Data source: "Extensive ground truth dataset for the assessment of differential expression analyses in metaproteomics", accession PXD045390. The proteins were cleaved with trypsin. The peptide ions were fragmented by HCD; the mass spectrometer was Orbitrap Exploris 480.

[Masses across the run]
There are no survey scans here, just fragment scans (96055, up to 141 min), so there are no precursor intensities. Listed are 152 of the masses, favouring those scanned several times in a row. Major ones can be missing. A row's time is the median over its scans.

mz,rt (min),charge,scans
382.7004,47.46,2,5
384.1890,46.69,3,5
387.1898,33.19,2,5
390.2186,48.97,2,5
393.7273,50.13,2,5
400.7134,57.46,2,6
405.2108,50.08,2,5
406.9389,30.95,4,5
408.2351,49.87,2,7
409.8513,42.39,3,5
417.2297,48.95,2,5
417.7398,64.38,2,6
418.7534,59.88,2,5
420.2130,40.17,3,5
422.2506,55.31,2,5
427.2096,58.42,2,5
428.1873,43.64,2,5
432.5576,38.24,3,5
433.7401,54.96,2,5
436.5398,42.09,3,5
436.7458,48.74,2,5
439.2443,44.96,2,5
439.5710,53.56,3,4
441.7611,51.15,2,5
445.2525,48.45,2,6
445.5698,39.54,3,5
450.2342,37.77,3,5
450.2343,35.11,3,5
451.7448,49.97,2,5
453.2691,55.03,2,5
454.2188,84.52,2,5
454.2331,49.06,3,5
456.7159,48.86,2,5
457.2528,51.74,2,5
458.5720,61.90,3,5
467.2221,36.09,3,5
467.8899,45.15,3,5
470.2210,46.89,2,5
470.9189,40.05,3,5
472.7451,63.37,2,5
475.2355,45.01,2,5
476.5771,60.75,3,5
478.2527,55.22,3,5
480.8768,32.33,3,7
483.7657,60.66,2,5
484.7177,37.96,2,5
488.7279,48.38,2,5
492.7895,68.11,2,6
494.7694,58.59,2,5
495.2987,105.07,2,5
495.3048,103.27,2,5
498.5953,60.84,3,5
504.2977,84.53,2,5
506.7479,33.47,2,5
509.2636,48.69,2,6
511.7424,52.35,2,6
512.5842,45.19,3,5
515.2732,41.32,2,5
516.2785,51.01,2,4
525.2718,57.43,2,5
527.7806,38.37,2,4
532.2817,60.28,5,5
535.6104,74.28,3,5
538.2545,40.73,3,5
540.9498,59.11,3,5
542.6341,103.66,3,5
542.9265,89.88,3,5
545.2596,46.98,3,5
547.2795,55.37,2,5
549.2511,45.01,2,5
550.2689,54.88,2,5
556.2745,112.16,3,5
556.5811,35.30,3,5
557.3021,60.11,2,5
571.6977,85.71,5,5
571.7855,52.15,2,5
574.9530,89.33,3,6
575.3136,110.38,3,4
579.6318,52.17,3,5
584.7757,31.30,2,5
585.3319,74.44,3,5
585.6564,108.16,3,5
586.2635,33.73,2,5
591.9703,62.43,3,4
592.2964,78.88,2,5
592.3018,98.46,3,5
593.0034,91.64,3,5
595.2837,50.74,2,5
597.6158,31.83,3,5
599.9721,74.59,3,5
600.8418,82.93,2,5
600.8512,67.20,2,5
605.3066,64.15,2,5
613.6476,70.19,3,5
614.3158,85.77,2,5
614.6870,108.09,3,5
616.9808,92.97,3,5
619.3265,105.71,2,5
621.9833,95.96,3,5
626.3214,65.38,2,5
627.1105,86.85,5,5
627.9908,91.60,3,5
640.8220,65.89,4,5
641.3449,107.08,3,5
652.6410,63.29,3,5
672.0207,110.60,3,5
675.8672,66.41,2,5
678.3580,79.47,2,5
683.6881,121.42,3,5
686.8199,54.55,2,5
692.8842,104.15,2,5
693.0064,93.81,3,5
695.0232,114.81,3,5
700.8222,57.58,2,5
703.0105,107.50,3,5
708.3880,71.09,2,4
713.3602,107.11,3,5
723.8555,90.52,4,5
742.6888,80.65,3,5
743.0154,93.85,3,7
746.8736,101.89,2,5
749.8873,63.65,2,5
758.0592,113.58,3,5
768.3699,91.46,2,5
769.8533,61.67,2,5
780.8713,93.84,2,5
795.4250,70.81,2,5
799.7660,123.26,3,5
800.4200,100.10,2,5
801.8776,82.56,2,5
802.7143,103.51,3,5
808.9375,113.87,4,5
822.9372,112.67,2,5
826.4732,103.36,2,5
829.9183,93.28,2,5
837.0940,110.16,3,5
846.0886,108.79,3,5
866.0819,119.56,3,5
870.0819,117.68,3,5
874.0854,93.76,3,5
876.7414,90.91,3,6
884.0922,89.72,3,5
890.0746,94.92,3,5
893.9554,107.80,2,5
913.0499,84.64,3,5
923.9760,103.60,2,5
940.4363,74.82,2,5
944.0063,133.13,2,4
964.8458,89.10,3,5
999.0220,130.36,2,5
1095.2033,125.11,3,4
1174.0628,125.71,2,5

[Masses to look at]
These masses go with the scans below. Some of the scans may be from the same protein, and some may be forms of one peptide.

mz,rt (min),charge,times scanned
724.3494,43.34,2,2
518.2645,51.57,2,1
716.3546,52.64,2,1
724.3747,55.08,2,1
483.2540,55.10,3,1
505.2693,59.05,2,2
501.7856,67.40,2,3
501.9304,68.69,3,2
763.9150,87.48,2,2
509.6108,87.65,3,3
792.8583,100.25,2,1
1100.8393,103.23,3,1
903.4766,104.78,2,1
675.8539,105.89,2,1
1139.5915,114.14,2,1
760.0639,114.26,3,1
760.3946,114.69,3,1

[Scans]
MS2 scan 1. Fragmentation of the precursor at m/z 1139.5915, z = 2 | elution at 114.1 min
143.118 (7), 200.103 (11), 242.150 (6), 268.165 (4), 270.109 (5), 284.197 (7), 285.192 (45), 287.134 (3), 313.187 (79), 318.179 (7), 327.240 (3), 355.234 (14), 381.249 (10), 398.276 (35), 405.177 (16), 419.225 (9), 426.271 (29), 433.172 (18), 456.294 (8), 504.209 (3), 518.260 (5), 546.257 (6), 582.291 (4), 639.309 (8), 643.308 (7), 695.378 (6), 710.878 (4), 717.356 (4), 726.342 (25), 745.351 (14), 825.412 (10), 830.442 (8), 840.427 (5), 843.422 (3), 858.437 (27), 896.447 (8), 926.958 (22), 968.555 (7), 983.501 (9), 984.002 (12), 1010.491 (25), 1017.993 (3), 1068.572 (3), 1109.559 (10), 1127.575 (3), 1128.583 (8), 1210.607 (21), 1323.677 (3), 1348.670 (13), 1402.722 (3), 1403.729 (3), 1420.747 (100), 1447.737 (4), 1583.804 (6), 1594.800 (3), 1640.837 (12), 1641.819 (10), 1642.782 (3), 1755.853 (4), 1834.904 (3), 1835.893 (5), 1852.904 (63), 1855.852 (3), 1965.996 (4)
Matched peaks: {"318.179": "y4", "419.225": "y5", "582.291": "y6", "639.309": "y7", "726.342": "y8", "825.412": "y9", "896.447": "y10", "1010.491": "y11", "1109.559": "y12", "1210.607": "y13", "1420.747": "y15", "710.878": "y15^2+", "1583.804": "y16", "1640.837": "y17", "1755.853": "y18", "1852.904": "y19", "926.958": "y19^2+", "1965.996": "y20", "983.501": "y20^2+", "200.103": "b3", "313.187": "b4", "426.271": "b5", "695.378": "b8", "858.437": "b9", "1068.572": "b11", "1402.722": "y15-18", "1403.729": "y15-17", "1834.904": "y19-18", "1835.893": "y19-17", "840.427": "b9-18", "285.192": "a4", "398.276": "a5", "830.442": "a9", "242.150": "internal AGI", "270.109": "internal PDG", "381.249": "internal GILP", "433.172": "internal PDGY", "643.308": "internal PDGYPI", "984.002": "y20^2+ 13C"}
Leading candidate: AAGILPDGYPITVNAVSGYTGGGK
Match probability: 99%
Could also be: none
Protein: N-acetyl-gamma-glutamyl-phosphate reductase (argC, Q1MIP7, Rhizobium johnstonii)
Likely interfering peptide: GLLASGGEFVGYC[Carbamidomethyl]PQTSVPALR, 2+, precursor 1140.08. Ions: b3 284.197, b4 355.234, y4 456.294, y9 968.555, y10 1128.583, y12 1348.670, y13 1447.737, y14 1594.800

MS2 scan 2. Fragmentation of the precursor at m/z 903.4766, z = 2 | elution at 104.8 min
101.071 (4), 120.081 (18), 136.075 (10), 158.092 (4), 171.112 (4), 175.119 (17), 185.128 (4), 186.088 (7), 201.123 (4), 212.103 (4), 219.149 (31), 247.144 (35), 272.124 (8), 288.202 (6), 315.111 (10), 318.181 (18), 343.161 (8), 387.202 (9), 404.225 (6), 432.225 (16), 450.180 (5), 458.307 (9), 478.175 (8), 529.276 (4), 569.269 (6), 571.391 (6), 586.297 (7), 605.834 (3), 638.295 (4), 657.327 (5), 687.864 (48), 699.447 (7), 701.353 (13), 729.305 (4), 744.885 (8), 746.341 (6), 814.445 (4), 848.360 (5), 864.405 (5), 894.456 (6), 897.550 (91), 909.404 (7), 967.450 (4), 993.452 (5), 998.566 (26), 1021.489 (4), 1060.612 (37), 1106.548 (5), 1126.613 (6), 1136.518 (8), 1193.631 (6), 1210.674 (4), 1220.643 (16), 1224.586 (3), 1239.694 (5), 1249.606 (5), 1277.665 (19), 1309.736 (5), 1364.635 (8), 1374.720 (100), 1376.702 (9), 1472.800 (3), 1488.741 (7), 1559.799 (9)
Matched peaks: {"175.119": "y1", "288.202": "y2", "458.307": "y4", "571.391": "y5", "699.447": "y7", "897.550": "y9", "1060.612": "y10", "1220.643": "y11", "1277.665": "y12", "1374.720": "y13", "687.864": "y13^2+", "744.885": "y14^2+", "1559.799": "y15", "247.144": "b2", "318.181": "b3", "432.225": "b4", "529.276": "b5", "586.297": "b6", "158.092": "y1-17", "569.269": "b6-17", "729.305": "b7-17", "219.149": "a2", "404.225": "a4", "171.112": "internal VA", "185.128": "internal AI", "186.088": "internal AN", "212.103": "internal NP", "315.111": "internal PGC[Carbamidomethyl]", "478.175": "internal PGC[Carbamidomethyl]Y", "120.081": "immonium F", "136.075": "immonium Y"}
Leading candidate: FVANPGC[Carbamidomethyl]YPTGAIGLIR
Match probability: 99%
Could also be: none
Protein: N-acetyl-gamma-glutamyl-phosphate reductase (argC, Q1MIP7, Rhizobium johnstonii)

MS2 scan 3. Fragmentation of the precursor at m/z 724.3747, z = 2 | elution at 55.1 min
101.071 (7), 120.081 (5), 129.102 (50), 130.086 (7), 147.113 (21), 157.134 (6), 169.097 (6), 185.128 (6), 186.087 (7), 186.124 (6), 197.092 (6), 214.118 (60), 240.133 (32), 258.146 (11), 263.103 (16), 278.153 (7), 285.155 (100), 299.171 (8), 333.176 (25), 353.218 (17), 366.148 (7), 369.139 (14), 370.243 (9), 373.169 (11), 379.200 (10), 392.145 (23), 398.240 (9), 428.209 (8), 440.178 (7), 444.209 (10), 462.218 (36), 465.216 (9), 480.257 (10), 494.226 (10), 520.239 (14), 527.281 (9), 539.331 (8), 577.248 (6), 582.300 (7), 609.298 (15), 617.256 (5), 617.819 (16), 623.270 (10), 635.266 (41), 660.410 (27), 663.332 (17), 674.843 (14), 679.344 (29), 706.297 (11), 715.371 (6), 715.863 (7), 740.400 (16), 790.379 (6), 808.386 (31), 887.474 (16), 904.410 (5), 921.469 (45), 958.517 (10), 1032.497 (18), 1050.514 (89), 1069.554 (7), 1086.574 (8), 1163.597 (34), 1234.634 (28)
Matched peaks: {"147.113": "y1", "278.153": "y2", "379.200": "y3", "494.226": "y4", "679.344": "y6", "808.386": "y7", "921.469": "y8", "1050.514": "y9", "1163.597": "y10", "582.300": "y10^2+", "1234.634": "y11", "617.819": "y11^2+", "674.843": "y12^2+", "214.118": "b2", "285.155": "b3", "398.240": "b4", "527.281": "b5", "1069.554": "b10", "129.102": "y1-18", "130.086": "y1-17", "790.379": "y7-18", "1032.497": "y9-18", "197.092": "b2-17", "186.124": "a2", "370.243": "a4", "715.371": "parent-18^2+", "715.863": "parent-17^2+", "157.134": "internal AI-28", "185.128": "internal AI", "186.087": "internal NA", "299.171": "internal NAI"}
Leading candidate: VNAIELEGKDTMK
Match probability: 99%
Could also be: none
Protein: N-acetyl-gamma-glutamyl-phosphate reductase (argC, Q1MIP7, Rhizobium johnstonii)

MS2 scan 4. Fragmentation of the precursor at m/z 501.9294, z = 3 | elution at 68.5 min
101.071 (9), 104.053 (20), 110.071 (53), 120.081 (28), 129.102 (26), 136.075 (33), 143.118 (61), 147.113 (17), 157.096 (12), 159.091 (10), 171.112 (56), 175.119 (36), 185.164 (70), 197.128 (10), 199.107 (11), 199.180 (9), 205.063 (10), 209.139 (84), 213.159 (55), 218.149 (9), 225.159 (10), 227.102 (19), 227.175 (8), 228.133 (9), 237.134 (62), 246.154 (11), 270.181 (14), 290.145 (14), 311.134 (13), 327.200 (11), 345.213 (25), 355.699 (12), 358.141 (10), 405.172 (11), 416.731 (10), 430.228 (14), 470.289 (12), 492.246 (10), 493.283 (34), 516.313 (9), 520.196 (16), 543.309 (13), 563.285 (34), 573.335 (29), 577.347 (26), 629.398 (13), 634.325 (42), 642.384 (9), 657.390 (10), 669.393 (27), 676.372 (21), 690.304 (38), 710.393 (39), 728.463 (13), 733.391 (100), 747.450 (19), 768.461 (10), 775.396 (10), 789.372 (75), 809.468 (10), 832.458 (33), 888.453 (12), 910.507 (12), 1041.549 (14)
Matched peaks: {"175.119": "y1", "290.145": "y2", "516.313": "y4", "573.335": "y5", "710.393": "y6", "355.699": "y6^2+", "809.468": "y7", "910.507": "y8", "1041.549": "y9", "634.325": "y11^2+", "237.134": "b2", "209.139": "a2", "358.141": "internal PEM", "104.053": "immonium M", "110.071": "immonium H"}
Leading candidate: HVPEMTVHGLLDR
Match probability: 99%
Could also be: none
Protein: N-acetyl-gamma-glutamyl-phosphate reductase (argC, Q1MIP7, Rhizobium johnstonii)
Likely interfering peptide: GLVGIAM[Oxidation]PTK, 2+, precursor 501.79. Ions: y1 147.113, b2 171.112, b3 270.181, b4 327.200, y3 345.213, y4 492.246, y5 563.285, y6 676.372, y7 733.391, y8 832.458

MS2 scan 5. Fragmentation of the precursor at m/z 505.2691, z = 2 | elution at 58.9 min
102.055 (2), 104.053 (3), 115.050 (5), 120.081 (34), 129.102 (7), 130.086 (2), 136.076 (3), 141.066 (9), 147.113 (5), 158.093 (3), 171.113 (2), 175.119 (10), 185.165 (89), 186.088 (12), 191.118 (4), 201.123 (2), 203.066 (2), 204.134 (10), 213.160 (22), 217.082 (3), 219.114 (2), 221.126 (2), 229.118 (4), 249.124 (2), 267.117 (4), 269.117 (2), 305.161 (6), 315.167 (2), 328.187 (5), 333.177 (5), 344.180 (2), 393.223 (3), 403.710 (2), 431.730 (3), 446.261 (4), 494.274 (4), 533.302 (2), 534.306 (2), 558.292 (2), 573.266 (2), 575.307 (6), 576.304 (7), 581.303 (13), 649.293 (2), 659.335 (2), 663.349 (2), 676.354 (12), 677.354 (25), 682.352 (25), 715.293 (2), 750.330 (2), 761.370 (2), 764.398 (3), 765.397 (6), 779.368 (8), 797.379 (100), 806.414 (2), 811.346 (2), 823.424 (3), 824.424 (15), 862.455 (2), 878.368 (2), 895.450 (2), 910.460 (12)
Matched peaks: {"175.119": "y1", "393.223": "y3", "494.274": "y4", "581.303": "y5", "682.352": "y6", "797.379": "y7", "910.460": "y8", "213.160": "b2", "328.187": "b3", "158.093": "y1-17", "305.161": "y2-17", "779.368": "y7-18", "185.165": "a2", "191.118": "internal AF-28", "201.123": "internal ID-28", "217.082": "internal DT", "219.114": "internal AF", "229.118": "internal ID", "120.081": "immonium F"}
Leading candidate: VIDTSTAFR
Match probability: 99%
Could also be: none
Protein: N-acetyl-gamma-glutamyl-phosphate reductase (argC, Q1MIP7, Rhizobium johnstonii)
Likely interfering peptide: GGAFTELEGK, 2+, precursor 504.75. Ions: b2 115.050, y1 147.113, b3 186.088, y2 204.134, y3 333.177, y4 446.261, y5 575.307, y6 676.354, y7 823.424

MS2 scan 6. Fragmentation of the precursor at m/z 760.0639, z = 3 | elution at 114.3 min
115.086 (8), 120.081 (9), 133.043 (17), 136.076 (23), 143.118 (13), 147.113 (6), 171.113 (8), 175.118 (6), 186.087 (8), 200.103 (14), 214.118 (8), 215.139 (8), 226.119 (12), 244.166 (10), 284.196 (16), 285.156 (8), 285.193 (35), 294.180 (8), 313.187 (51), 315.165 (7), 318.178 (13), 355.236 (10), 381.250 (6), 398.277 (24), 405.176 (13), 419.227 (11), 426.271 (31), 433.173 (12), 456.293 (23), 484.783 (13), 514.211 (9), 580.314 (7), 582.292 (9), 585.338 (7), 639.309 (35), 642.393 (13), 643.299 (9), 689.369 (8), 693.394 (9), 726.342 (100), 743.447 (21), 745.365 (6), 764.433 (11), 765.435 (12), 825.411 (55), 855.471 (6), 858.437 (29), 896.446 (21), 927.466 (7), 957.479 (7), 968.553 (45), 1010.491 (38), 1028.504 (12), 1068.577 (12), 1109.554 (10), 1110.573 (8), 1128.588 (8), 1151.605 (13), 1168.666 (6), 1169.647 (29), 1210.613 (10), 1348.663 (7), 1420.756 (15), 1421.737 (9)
Same neutral mass as scan 1, at another charge and at about the same time. The peaks in common include that scan's y7, y8, y9, y10, y11, y12, y13 and y15.
Matched peaks: {"147.113": "y1", "318.178": "y4", "419.227": "y5", "582.292": "y6", "639.309": "y7", "726.342": "y8", "825.411": "y9", "896.446": "y10", "1010.491": "y11", "1109.554": "y12", "1210.613": "y13", "1420.756": "y15", "200.103": "b3", "313.187": "b4", "426.271": "b5", "858.437": "b9", "1068.577": "b11", "1151.605": "b12-18", "115.086": "a2", "285.193": "a4", "398.277": "a5", "186.087": "internal NA", "214.118": "internal VN", "215.139": "internal IT", "285.156": "internal VNA", "315.165": "internal TVN", "381.250": "internal GILP", "433.173": "internal PDGY", "136.076": "immonium Y"}
Leading candidate: AAGILPDGYPITVNAVSGYTGGGK
Match probability: 99%
Could also be: none
Protein: N-acetyl-gamma-glutamyl-phosphate reductase (argC, Q1MIP7, Rhizobium johnstonii)
Likely interfering peptide: GLLASGGEFVGYC[Carbamidomethyl]PQTSVPALR, 3+, precursor 760.39. Ions: b2 171.113, y1 175.118, b3 284.196, b4 355.236, y4 456.293, y6 642.393, y7 743.447, y9 968.553, y10 1128.588, y12 1348.663

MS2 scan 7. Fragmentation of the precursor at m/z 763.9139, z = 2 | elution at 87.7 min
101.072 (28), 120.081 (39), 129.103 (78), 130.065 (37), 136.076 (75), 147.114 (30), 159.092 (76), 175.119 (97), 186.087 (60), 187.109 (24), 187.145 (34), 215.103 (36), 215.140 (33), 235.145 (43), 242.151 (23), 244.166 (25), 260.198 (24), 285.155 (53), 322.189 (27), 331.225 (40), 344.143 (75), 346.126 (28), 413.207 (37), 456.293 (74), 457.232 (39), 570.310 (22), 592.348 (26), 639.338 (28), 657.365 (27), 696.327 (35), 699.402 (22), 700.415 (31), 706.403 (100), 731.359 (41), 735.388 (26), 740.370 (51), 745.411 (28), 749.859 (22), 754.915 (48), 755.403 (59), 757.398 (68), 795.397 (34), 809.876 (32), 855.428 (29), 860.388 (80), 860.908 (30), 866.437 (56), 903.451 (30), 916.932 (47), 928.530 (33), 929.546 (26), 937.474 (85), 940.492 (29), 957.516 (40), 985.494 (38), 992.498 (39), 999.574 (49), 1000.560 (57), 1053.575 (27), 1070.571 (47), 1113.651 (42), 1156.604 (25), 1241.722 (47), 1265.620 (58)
Matched peaks: {"175.119": "y1", "331.225": "y2", "757.398": "y6", "957.516": "y8", "592.348": "y10^2+", "706.403": "y12^2+", "215.103": "b2", "344.143": "b3", "457.232": "b4", "570.310": "b5", "740.370": "y6-17", "940.492": "y8-17", "1053.575": "y9-17", "639.338": "b6-18", "187.109": "a2", "754.915": "parent-18^2+", "755.403": "parent-17^2+"}
Leading candidate: DVELLSIPEAERR
Match probability: 65%
Could also be: DVELLSLPEAERR, 30%
Protein: N-acetyl-gamma-glutamyl-phosphate reductase (argC, Q1MIP7, Rhizobium johnstonii)

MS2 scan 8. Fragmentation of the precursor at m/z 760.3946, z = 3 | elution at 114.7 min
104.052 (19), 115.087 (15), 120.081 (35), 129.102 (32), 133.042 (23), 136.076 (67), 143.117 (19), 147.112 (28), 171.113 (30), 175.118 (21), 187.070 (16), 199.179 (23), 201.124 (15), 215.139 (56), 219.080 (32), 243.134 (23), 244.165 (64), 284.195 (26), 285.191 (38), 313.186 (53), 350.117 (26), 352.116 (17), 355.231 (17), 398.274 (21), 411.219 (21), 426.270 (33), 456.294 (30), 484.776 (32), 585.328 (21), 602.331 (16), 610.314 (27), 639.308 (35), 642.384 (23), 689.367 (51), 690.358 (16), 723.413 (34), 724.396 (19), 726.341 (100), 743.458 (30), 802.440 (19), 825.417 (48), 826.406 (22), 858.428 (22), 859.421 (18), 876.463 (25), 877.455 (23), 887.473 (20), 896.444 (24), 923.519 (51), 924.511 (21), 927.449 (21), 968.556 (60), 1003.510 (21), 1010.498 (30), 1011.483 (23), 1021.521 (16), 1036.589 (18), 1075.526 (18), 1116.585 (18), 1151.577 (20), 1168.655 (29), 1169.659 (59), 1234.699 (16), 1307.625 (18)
Matched peaks: {"147.112": "y1", "639.308": "y7", "726.341": "y8", "896.444": "y10", "313.186": "b4", "426.270": "b5", "858.428": "b9", "129.102": "y1-18", "115.087": "a2", "285.191": "a4", "398.274": "a5", "284.195": "internal GIL", "355.231": "internal AGIL", "136.076": "immonium Y"}
Leading candidate: AAGILPDGYPVTINAVSGYTGGGK isolated at M+1
Match probability: 40%
Could also be: AAGILPDGYPITVNAVSGYTGGGK isolated at M+1, 35%; AAGILPDGYPITVN[Deamidated]AVSGYTGGGK, 15%

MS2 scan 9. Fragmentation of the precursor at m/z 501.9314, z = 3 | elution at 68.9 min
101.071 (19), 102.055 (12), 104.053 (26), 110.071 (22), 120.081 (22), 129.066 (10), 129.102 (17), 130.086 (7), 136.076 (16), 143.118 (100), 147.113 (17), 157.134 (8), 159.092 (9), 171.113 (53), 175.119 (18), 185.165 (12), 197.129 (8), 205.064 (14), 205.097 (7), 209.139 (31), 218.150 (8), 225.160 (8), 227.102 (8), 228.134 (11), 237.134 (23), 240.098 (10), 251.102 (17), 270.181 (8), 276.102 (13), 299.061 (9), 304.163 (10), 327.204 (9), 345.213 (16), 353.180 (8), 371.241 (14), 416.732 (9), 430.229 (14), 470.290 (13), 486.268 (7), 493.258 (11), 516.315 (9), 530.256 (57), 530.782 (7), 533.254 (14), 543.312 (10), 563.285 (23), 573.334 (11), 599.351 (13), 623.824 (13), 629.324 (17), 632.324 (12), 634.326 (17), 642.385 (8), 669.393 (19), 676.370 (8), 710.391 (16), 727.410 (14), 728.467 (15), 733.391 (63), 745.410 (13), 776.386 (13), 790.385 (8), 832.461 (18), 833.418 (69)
The same precursor as scan 4 and at about the same time. The peaks in common include that scan's b2, y1, y4, y5, y6 and y11^2+.
Matched peaks: {"175.119": "y1", "516.315": "y4", "573.334": "y5", "710.391": "y6", "634.326": "y11^2+", "237.134": "b2", "209.139": "a2", "102.055": "immonium E", "104.053": "immonium M", "110.071": "immonium H"}
Leading candidate: HVPEMTVHGLLDR
Match probability: 90%
Could also be: none
Protein: N-acetyl-gamma-glutamyl-phosphate reductase (argC, Q1MIP7, Rhizobium johnstonii)
Likely interfering peptide: GLVGIAM[Oxidation]PTK, 2+, precursor 501.79. Ions: y1 147.113, b2 171.113, b3 270.181, b4 327.204, y3 345.213, y5 563.285, y6 676.370, y7 733.391, y8 832.461

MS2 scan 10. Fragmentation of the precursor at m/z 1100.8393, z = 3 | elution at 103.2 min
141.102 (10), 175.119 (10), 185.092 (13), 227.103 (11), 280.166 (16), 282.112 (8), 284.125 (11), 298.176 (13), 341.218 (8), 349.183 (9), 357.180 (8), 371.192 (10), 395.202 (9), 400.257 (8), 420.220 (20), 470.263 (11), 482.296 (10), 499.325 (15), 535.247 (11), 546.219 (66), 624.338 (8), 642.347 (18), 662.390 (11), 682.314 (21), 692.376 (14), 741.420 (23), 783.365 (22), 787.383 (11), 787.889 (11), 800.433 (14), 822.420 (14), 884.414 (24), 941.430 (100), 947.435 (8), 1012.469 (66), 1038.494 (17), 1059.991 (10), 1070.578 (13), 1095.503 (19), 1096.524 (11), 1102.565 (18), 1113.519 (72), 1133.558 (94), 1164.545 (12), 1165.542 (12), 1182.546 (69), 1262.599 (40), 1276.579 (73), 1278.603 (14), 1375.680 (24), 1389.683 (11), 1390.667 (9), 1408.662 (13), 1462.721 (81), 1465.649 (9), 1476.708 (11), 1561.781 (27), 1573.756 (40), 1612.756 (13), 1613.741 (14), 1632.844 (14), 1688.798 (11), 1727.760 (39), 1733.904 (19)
Matched peaks: none made
Leading candidate: not identified

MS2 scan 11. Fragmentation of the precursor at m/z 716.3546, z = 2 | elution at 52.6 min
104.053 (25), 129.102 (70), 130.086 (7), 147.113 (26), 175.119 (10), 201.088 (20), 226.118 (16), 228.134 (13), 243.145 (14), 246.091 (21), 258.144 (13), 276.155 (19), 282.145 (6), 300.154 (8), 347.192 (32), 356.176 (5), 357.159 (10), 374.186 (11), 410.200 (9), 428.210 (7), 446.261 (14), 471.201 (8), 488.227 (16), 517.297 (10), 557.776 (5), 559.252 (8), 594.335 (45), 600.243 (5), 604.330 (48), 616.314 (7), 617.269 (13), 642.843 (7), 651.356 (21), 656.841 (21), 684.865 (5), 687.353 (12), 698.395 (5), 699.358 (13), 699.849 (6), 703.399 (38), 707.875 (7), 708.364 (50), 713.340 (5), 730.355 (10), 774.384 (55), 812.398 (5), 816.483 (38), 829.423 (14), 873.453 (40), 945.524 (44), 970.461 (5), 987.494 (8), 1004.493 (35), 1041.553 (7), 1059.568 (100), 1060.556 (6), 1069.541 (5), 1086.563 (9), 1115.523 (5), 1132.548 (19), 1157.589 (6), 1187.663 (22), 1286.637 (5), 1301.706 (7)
Matched peaks: {"175.119": "y1", "616.314": "y5", "687.353": "y6", "774.384": "y7", "873.453": "y8", "1004.493": "y9", "1132.548": "y10", "201.088": "b2", "300.154": "b3", "428.210": "b4", "559.252": "b5", "1115.523": "y10-17", "557.776": "y10-18^2+", "282.145": "b3-18", "410.200": "b4-18", "258.144": "internal VSA", "104.053": "immonium M"}
Leading candidate: EAVQMVSANNNVR
Match probability: 99%
Could also be: none
Protein: N-acetyl-gamma-glutamyl-phosphate reductase (argC, Q1MIP7, Rhizobium johnstonii)
Likely interfering peptide: MNKNELVSAVAEK, 2+, precursor 716.88. Ions: y1 147.113, b2 246.091, y2 276.155, y3 347.192, b3 374.186, y4 446.261, b4 488.227, y5 517.297, y6 604.330, b5 617.269, y7 703.399, b6 730.355, y8 816.483, b7 829.423, y9 945.524, b9 987.494, y10 1059.568, b10 1086.563, b11 1157.589, y11 1187.663, b12 1286.637, y12 1301.706

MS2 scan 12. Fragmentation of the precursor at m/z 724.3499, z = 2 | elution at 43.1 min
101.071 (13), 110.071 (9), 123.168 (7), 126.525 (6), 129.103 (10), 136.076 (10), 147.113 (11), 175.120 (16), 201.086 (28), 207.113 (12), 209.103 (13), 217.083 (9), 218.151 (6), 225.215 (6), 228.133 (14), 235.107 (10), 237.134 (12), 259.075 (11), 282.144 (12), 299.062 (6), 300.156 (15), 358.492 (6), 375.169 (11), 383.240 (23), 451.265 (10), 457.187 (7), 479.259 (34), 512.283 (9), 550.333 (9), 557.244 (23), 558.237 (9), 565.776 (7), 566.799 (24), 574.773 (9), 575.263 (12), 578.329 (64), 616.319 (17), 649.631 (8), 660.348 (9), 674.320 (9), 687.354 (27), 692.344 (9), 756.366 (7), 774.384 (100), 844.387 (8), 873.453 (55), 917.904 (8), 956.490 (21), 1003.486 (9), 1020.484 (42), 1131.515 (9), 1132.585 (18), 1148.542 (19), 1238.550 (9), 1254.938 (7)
Against scan 11, the neutral mass is about 15.99 Da heavier. Shared peaks include scan 11's b2, b3, y1, y5, y6, y7 and y8. Moved by the same mass: that scan's y9 to 1020.484, y10 to 1148.542.
Matched peaks: {"175.120": "y1", "616.319": "y5", "687.354": "y6", "774.384": "y7", "873.453": "y8", "1020.484": "y9", "1148.542": "y10", "574.773": "y10^2+", "201.086": "b2", "300.156": "b3", "674.320": "b6", "756.366": "y7-18", "956.490": "y9-64", "1131.515": "y10-17", "565.776": "y10-18^2+", "282.144": "b3-18", "557.244": "b5-18", "228.133": "internal VQ", "375.169": "internal VQM[Oxidation]", "101.071": "immonium Q"}
Leading candidate: EAVQM[Oxidation]VSANNNVR
Match probability: 99%
Could also be: none
Protein: N-acetyl-gamma-glutamyl-phosphate reductase (argC, Q1MIP7, Rhizobium johnstonii)

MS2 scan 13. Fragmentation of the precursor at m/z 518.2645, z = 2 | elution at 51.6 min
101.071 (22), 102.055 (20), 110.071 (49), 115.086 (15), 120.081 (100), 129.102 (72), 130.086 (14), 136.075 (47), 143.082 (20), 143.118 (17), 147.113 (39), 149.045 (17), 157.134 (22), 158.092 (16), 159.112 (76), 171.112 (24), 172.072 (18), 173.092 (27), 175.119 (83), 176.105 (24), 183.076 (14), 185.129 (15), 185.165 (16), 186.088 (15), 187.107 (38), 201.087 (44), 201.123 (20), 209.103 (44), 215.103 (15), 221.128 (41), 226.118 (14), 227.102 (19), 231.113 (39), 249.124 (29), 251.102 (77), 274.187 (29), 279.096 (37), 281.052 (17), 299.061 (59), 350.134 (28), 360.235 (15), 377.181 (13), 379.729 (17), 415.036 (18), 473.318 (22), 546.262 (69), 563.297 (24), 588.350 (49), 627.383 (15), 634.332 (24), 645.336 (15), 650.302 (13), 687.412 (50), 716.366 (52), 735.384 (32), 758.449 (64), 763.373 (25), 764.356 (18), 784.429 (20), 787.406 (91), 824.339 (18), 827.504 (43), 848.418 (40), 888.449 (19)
Matched peaks: {"175.119": "y1", "546.262": "y5", "716.366": "y7", "787.406": "y8", "888.449": "y9", "249.124": "b2", "377.181": "b4", "158.092": "y1-17", "231.113": "b2-18", "221.128": "a2", "101.071": "immonium Q", "120.081": "immonium F"}
Leading candidate: FTAGIGDQAR
Match probability: 99%
Could also be: none
Protein: GntR family transcriptional regulator (RL0178, Q1MMY5, Rhizobium johnstonii)
Likely interfering peptide: DYAVDIGKR, 2+, precursor 518.78. Ions: b2 279.096, b3 350.134, y3 360.235, y4 473.318, y5 588.350, y6 687.412, y7 758.449

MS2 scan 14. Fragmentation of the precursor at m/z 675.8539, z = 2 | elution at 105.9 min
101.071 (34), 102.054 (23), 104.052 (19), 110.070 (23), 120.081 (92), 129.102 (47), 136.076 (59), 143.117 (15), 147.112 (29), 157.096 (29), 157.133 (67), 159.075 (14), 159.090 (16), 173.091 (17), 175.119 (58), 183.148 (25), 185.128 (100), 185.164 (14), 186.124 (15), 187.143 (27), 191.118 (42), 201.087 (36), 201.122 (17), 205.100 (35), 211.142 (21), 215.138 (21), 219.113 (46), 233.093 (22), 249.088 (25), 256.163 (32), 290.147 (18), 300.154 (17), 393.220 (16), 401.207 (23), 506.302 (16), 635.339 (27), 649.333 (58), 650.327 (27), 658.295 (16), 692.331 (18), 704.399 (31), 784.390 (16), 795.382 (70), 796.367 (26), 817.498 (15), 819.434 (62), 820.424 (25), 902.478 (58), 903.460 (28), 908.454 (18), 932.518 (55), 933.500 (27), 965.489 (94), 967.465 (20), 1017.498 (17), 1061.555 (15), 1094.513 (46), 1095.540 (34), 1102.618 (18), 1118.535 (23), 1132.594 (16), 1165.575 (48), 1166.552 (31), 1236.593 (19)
Matched peaks: {"175.119": "y1", "649.333": "y5", "819.434": "y7", "932.518": "y8", "1061.555": "y9", "1132.594": "y10", "219.113": "b2", "290.147": "b3", "191.118": "a2", "300.154": "internal ELG", "102.054": "immonium E", "120.081": "immonium F", "136.076": "immonium Y"}
Leading candidate: AFAELGLPDYVR
Match probability: 90%
Could also be: none
Protein: GntR family transcriptional regulator (RL0178, Q1MMY5, Rhizobium johnstonii)

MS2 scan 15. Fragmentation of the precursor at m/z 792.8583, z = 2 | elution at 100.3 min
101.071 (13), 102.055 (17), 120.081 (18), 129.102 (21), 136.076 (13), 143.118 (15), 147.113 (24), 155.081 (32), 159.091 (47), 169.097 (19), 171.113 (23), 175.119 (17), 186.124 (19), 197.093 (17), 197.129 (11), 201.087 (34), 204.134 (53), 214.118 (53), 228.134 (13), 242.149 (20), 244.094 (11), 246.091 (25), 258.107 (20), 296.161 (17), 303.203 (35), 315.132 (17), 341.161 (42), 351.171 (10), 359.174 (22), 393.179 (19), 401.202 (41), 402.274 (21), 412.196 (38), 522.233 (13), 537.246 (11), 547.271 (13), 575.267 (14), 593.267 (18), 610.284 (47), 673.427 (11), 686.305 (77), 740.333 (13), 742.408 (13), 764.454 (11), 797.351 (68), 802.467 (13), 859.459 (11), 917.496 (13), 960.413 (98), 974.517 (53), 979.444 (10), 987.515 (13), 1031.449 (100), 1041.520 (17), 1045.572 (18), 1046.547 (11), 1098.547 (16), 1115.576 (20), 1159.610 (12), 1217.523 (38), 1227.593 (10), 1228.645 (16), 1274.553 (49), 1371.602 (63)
Matched peaks: {"147.113": "y1", "393.179": "y3", "740.333": "y6", "797.351": "y7", "960.413": "y8", "1031.449": "y9", "1217.523": "y10", "1274.553": "y11", "1371.602": "y12", "686.305": "y12^2+", "214.118": "b2", "129.102": "y1-18", "197.093": "b2-17", "351.171": "b4-17", "537.246": "b5-17", "186.124": "a2", "155.081": "internal PG", "201.087": "internal AE", "341.161": "internal PGW", "412.196": "internal PGWA", "102.055": "immonium E", "120.081": "immonium F", "136.076": "immonium Y", "159.091": "immonium W"}
Leading candidate: VNPGWAYGFAEMDK
Match probability: 99%
Could also be: none
Protein: N-acetyl-gamma-glutamyl-phosphate reductase (argC, Q1MIP7, Rhizobium johnstonii)

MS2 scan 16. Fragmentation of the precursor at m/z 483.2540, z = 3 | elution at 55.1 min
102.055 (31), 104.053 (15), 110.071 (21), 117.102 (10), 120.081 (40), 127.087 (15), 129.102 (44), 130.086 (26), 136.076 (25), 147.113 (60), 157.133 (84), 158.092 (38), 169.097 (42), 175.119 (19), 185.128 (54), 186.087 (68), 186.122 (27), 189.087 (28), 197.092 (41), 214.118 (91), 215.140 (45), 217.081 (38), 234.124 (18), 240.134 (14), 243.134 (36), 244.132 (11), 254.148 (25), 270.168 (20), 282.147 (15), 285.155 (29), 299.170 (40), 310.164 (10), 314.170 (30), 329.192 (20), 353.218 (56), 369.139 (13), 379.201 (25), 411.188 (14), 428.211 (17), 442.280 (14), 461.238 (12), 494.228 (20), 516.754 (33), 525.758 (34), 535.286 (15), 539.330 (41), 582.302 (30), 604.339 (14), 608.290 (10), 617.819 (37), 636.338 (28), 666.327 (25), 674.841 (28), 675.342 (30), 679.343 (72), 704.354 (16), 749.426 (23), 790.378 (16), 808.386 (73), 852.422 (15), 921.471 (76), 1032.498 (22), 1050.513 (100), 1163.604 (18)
Same neutral mass as scan 3, in a different charge state and at about the same time. Recurring here: scan 3's y6, y7, y8, y9, y10, y10^2+, y11^2+ and y12^2+.
Matched peaks: {"147.113": "y1", "379.201": "y3", "494.228": "y4", "679.343": "y6", "808.386": "y7", "921.471": "y8", "461.238": "y8^2+", "1050.513": "y9", "525.758": "y9^2+", "1163.604": "y10", "582.302": "y10^2+", "617.819": "y11^2+", "674.841": "y12^2+", "214.118": "b2", "285.155": "b3", "129.102": "y1-18", "130.086": "y1-17", "790.378": "y7-18", "1032.498": "y9-18", "516.754": "y9-18^2+", "666.327": "y12-17^2+", "197.092": "b2-17", "186.122": "a2", "157.133": "internal AI-28", "158.092": "internal NA-28", "185.128": "internal AI", "186.087": "internal NA", "189.087": "internal DT-28", "215.140": "internal IE-28", "217.081": "internal DT", "243.134": "internal IE", "299.170": "internal NAI", "314.170": "internal AIE", "428.211": "internal NAIE", "102.055": "immonium E", "104.053": "immonium M", "675.342": "y12^2+ 13C"}
Leading candidate: VNAIELEGKDTMK
Match probability: 99%
Could also be: none
Protein: N-acetyl-gamma-glutamyl-phosphate reductase (argC, Q1MIP7, Rhizobium johnstonii)

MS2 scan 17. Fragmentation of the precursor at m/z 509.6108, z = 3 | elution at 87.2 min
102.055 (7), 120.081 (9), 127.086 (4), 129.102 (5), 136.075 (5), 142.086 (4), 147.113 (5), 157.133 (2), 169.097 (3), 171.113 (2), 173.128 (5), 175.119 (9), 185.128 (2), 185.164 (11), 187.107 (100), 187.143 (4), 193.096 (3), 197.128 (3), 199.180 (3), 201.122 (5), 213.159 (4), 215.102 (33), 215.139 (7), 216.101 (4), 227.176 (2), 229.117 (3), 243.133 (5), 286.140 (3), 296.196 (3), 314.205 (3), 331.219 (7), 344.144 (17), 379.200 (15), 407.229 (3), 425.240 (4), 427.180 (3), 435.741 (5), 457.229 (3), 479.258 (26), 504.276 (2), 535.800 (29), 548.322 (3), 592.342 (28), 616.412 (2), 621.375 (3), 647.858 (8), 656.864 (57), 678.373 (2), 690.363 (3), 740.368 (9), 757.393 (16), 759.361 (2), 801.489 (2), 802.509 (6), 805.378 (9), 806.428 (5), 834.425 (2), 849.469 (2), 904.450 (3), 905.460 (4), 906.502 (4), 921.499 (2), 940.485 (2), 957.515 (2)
Matched peaks: {"175.119": "y1", "331.219": "y2", "757.393": "y6", "379.200": "y6^2+", "435.741": "y7^2+", "957.515": "y8", "479.258": "y8^2+", "535.800": "y9^2+", "592.342": "y10^2+", "656.864": "y11^2+", "215.102": "b2", "344.144": "b3", "457.229": "b4", "740.368": "y6-17", "940.485": "y8-17", "647.858": "y11-18^2+", "849.469": "b8-18", "187.107": "a2", "173.128": "internal LS-28", "199.180": "internal LL-28", "201.122": "internal LS", "215.139": "internal EL-28", "227.176": "internal LL", "229.117": "internal VE", "243.133": "internal EL", "296.196": "internal LLS-18", "314.205": "internal LLS", "427.180": "internal PEAE", "102.055": "immonium E"}
Leading candidate: DVELLSIPEAERR
Match probability: 65%
Could also be: DVELLSLPEAERR, 30%
Protein: N-acetyl-gamma-glutamyl-phosphate reductase (argC, Q1MIP7, Rhizobium johnstonii)

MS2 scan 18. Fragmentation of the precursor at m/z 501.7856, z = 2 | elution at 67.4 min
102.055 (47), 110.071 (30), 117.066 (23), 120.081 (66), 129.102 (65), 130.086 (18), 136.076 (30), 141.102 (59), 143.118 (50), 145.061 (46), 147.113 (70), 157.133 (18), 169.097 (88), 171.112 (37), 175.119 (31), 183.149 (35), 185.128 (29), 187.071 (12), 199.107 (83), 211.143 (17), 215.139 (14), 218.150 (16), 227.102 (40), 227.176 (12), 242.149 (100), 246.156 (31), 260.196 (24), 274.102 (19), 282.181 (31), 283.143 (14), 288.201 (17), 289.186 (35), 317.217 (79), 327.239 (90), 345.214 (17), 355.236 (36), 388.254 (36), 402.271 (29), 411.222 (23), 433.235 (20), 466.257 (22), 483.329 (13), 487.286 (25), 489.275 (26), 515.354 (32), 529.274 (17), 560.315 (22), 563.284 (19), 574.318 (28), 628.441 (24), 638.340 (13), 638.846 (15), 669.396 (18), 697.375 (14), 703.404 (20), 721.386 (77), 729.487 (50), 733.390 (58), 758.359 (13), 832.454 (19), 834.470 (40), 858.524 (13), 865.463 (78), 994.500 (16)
Matched peaks: {"147.113": "y1", "487.286": "y5", "574.318": "y6", "721.386": "y7", "834.470": "y8", "169.097": "b2", "282.181": "b3", "129.102": "y1-18", "130.086": "y1-17", "141.102": "a2", "120.081": "immonium F"}
Leading candidate: APIFSPSVGK
Match probability: 99%
Could also be: none
Protein: N-acetyl-gamma-glutamyl-phosphate reductase (argC, Q1MIP7, Rhizobium johnstonii)
Likely interfering peptide: SGETLLIAAK, 2+, precursor 501.79. Ions: b2 145.061, y2 218.150, b3 274.102, y3 289.186, y4 402.271, y5 515.354, y6 628.441, y7 729.487, y8 858.524

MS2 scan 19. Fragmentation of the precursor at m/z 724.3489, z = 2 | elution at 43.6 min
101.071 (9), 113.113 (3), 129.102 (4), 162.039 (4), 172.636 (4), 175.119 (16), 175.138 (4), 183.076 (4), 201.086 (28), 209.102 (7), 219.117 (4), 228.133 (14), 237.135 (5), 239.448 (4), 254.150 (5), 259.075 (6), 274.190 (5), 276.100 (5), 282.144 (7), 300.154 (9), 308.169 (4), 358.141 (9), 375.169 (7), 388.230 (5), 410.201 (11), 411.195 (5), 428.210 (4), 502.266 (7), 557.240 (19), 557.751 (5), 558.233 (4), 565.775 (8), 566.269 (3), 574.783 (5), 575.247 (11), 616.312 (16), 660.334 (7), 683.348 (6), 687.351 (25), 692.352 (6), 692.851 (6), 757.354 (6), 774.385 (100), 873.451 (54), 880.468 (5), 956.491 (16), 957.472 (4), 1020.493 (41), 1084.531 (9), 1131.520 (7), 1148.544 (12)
Same precursor as scan 12 and at about the same time. The peaks in common include scan 12's y1, y5, y6, y7, y8, y9, y10 and y10^2+.
Matched peaks: {"175.119": "y1", "274.190": "y2", "388.230": "y3", "502.266": "y4", "616.312": "y5", "687.351": "y6", "774.385": "y7", "873.451": "y8", "1020.493": "y9", "1148.544": "y10", "574.783": "y10^2+", "201.086": "b2", "300.154": "b3", "428.210": "b4", "575.247": "b5", "757.354": "y7-17", "956.491": "y9-64", "1131.520": "y10-17", "565.775": "y10-18^2+", "566.269": "y10-17^2+", "183.076": "b2-18", "282.144": "b3-18", "410.201": "b4-18", "557.240": "b5-18", "692.352": "parent-64^2+", "228.133": "internal VQ", "276.100": "internal QM[Oxidation]", "375.169": "internal VQM[Oxidation]", "101.071": "immonium Q", "692.851": "parent-64^2+ 13C"}
Leading candidate: EAVQM[Oxidation]VSANNNVR
Match probability: 99%
Could also be: none
Protein: N-acetyl-gamma-glutamyl-phosphate reductase (argC, Q1MIP7, Rhizobium johnstonii)

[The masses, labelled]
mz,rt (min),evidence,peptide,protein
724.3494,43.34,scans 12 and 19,EAVQM[Oxidation]VSANNNVR,argC
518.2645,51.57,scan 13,FTAGIGDQAR,GntR family transcriptional regulator (Q1MMY5)
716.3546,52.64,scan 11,EAVQMVSANNNVR,argC
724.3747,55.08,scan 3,VNAIELEGKDTMK,argC
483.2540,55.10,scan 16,VNAIELEGKDTMK,argC
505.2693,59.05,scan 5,VIDTSTAFR,argC
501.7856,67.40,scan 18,APIFSPSVGK,argC
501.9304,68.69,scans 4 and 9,HVPEMTVHGLLDR,argC
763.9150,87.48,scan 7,DVELLSIPEAERR (I or L uncertain),argC
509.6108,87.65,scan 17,DVELLSIPEAERR (I or L uncertain),argC
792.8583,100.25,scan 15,VNPGWAYGFAEMDK,argC
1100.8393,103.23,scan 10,not assigned,-
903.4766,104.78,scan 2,FVANPGC[Carbamidomethyl]YPTGAIGLIR,argC
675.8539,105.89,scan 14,AFAELGLPDYVR,GntR family transcriptional regulator (Q1MMY5)
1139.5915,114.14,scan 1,AAGILPDGYPITVNAVSGYTGGGK,argC
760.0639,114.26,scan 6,AAGILPDGYPITVNAVSGYTGGGK,argC
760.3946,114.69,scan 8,AAGILPDGYPVTINAVSGYTGGGK isolated at M+1 (only a guess),-

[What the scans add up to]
- Scans 1, 2, 3, 4, 5, 6, 7, 9, 11, 12, 15, 16, 17, 18 and 19: 9 peptides of N-acetyl-gamma-glutamyl-phosphate reductase (argC, Q1MIP7, Rhizobium johnstonii). These scans cover residues 27-39, 65-100, 111-127, 131-154, 184-206 and 259-271 of its 310 residues.
- Scans 13 and 14: 2 peptides of GntR family transcriptional regulator (RL0178, Q1MMY5, Rhizobium johnstonii). These scans cover residues 94-103 and 175-186 of its 245 residues.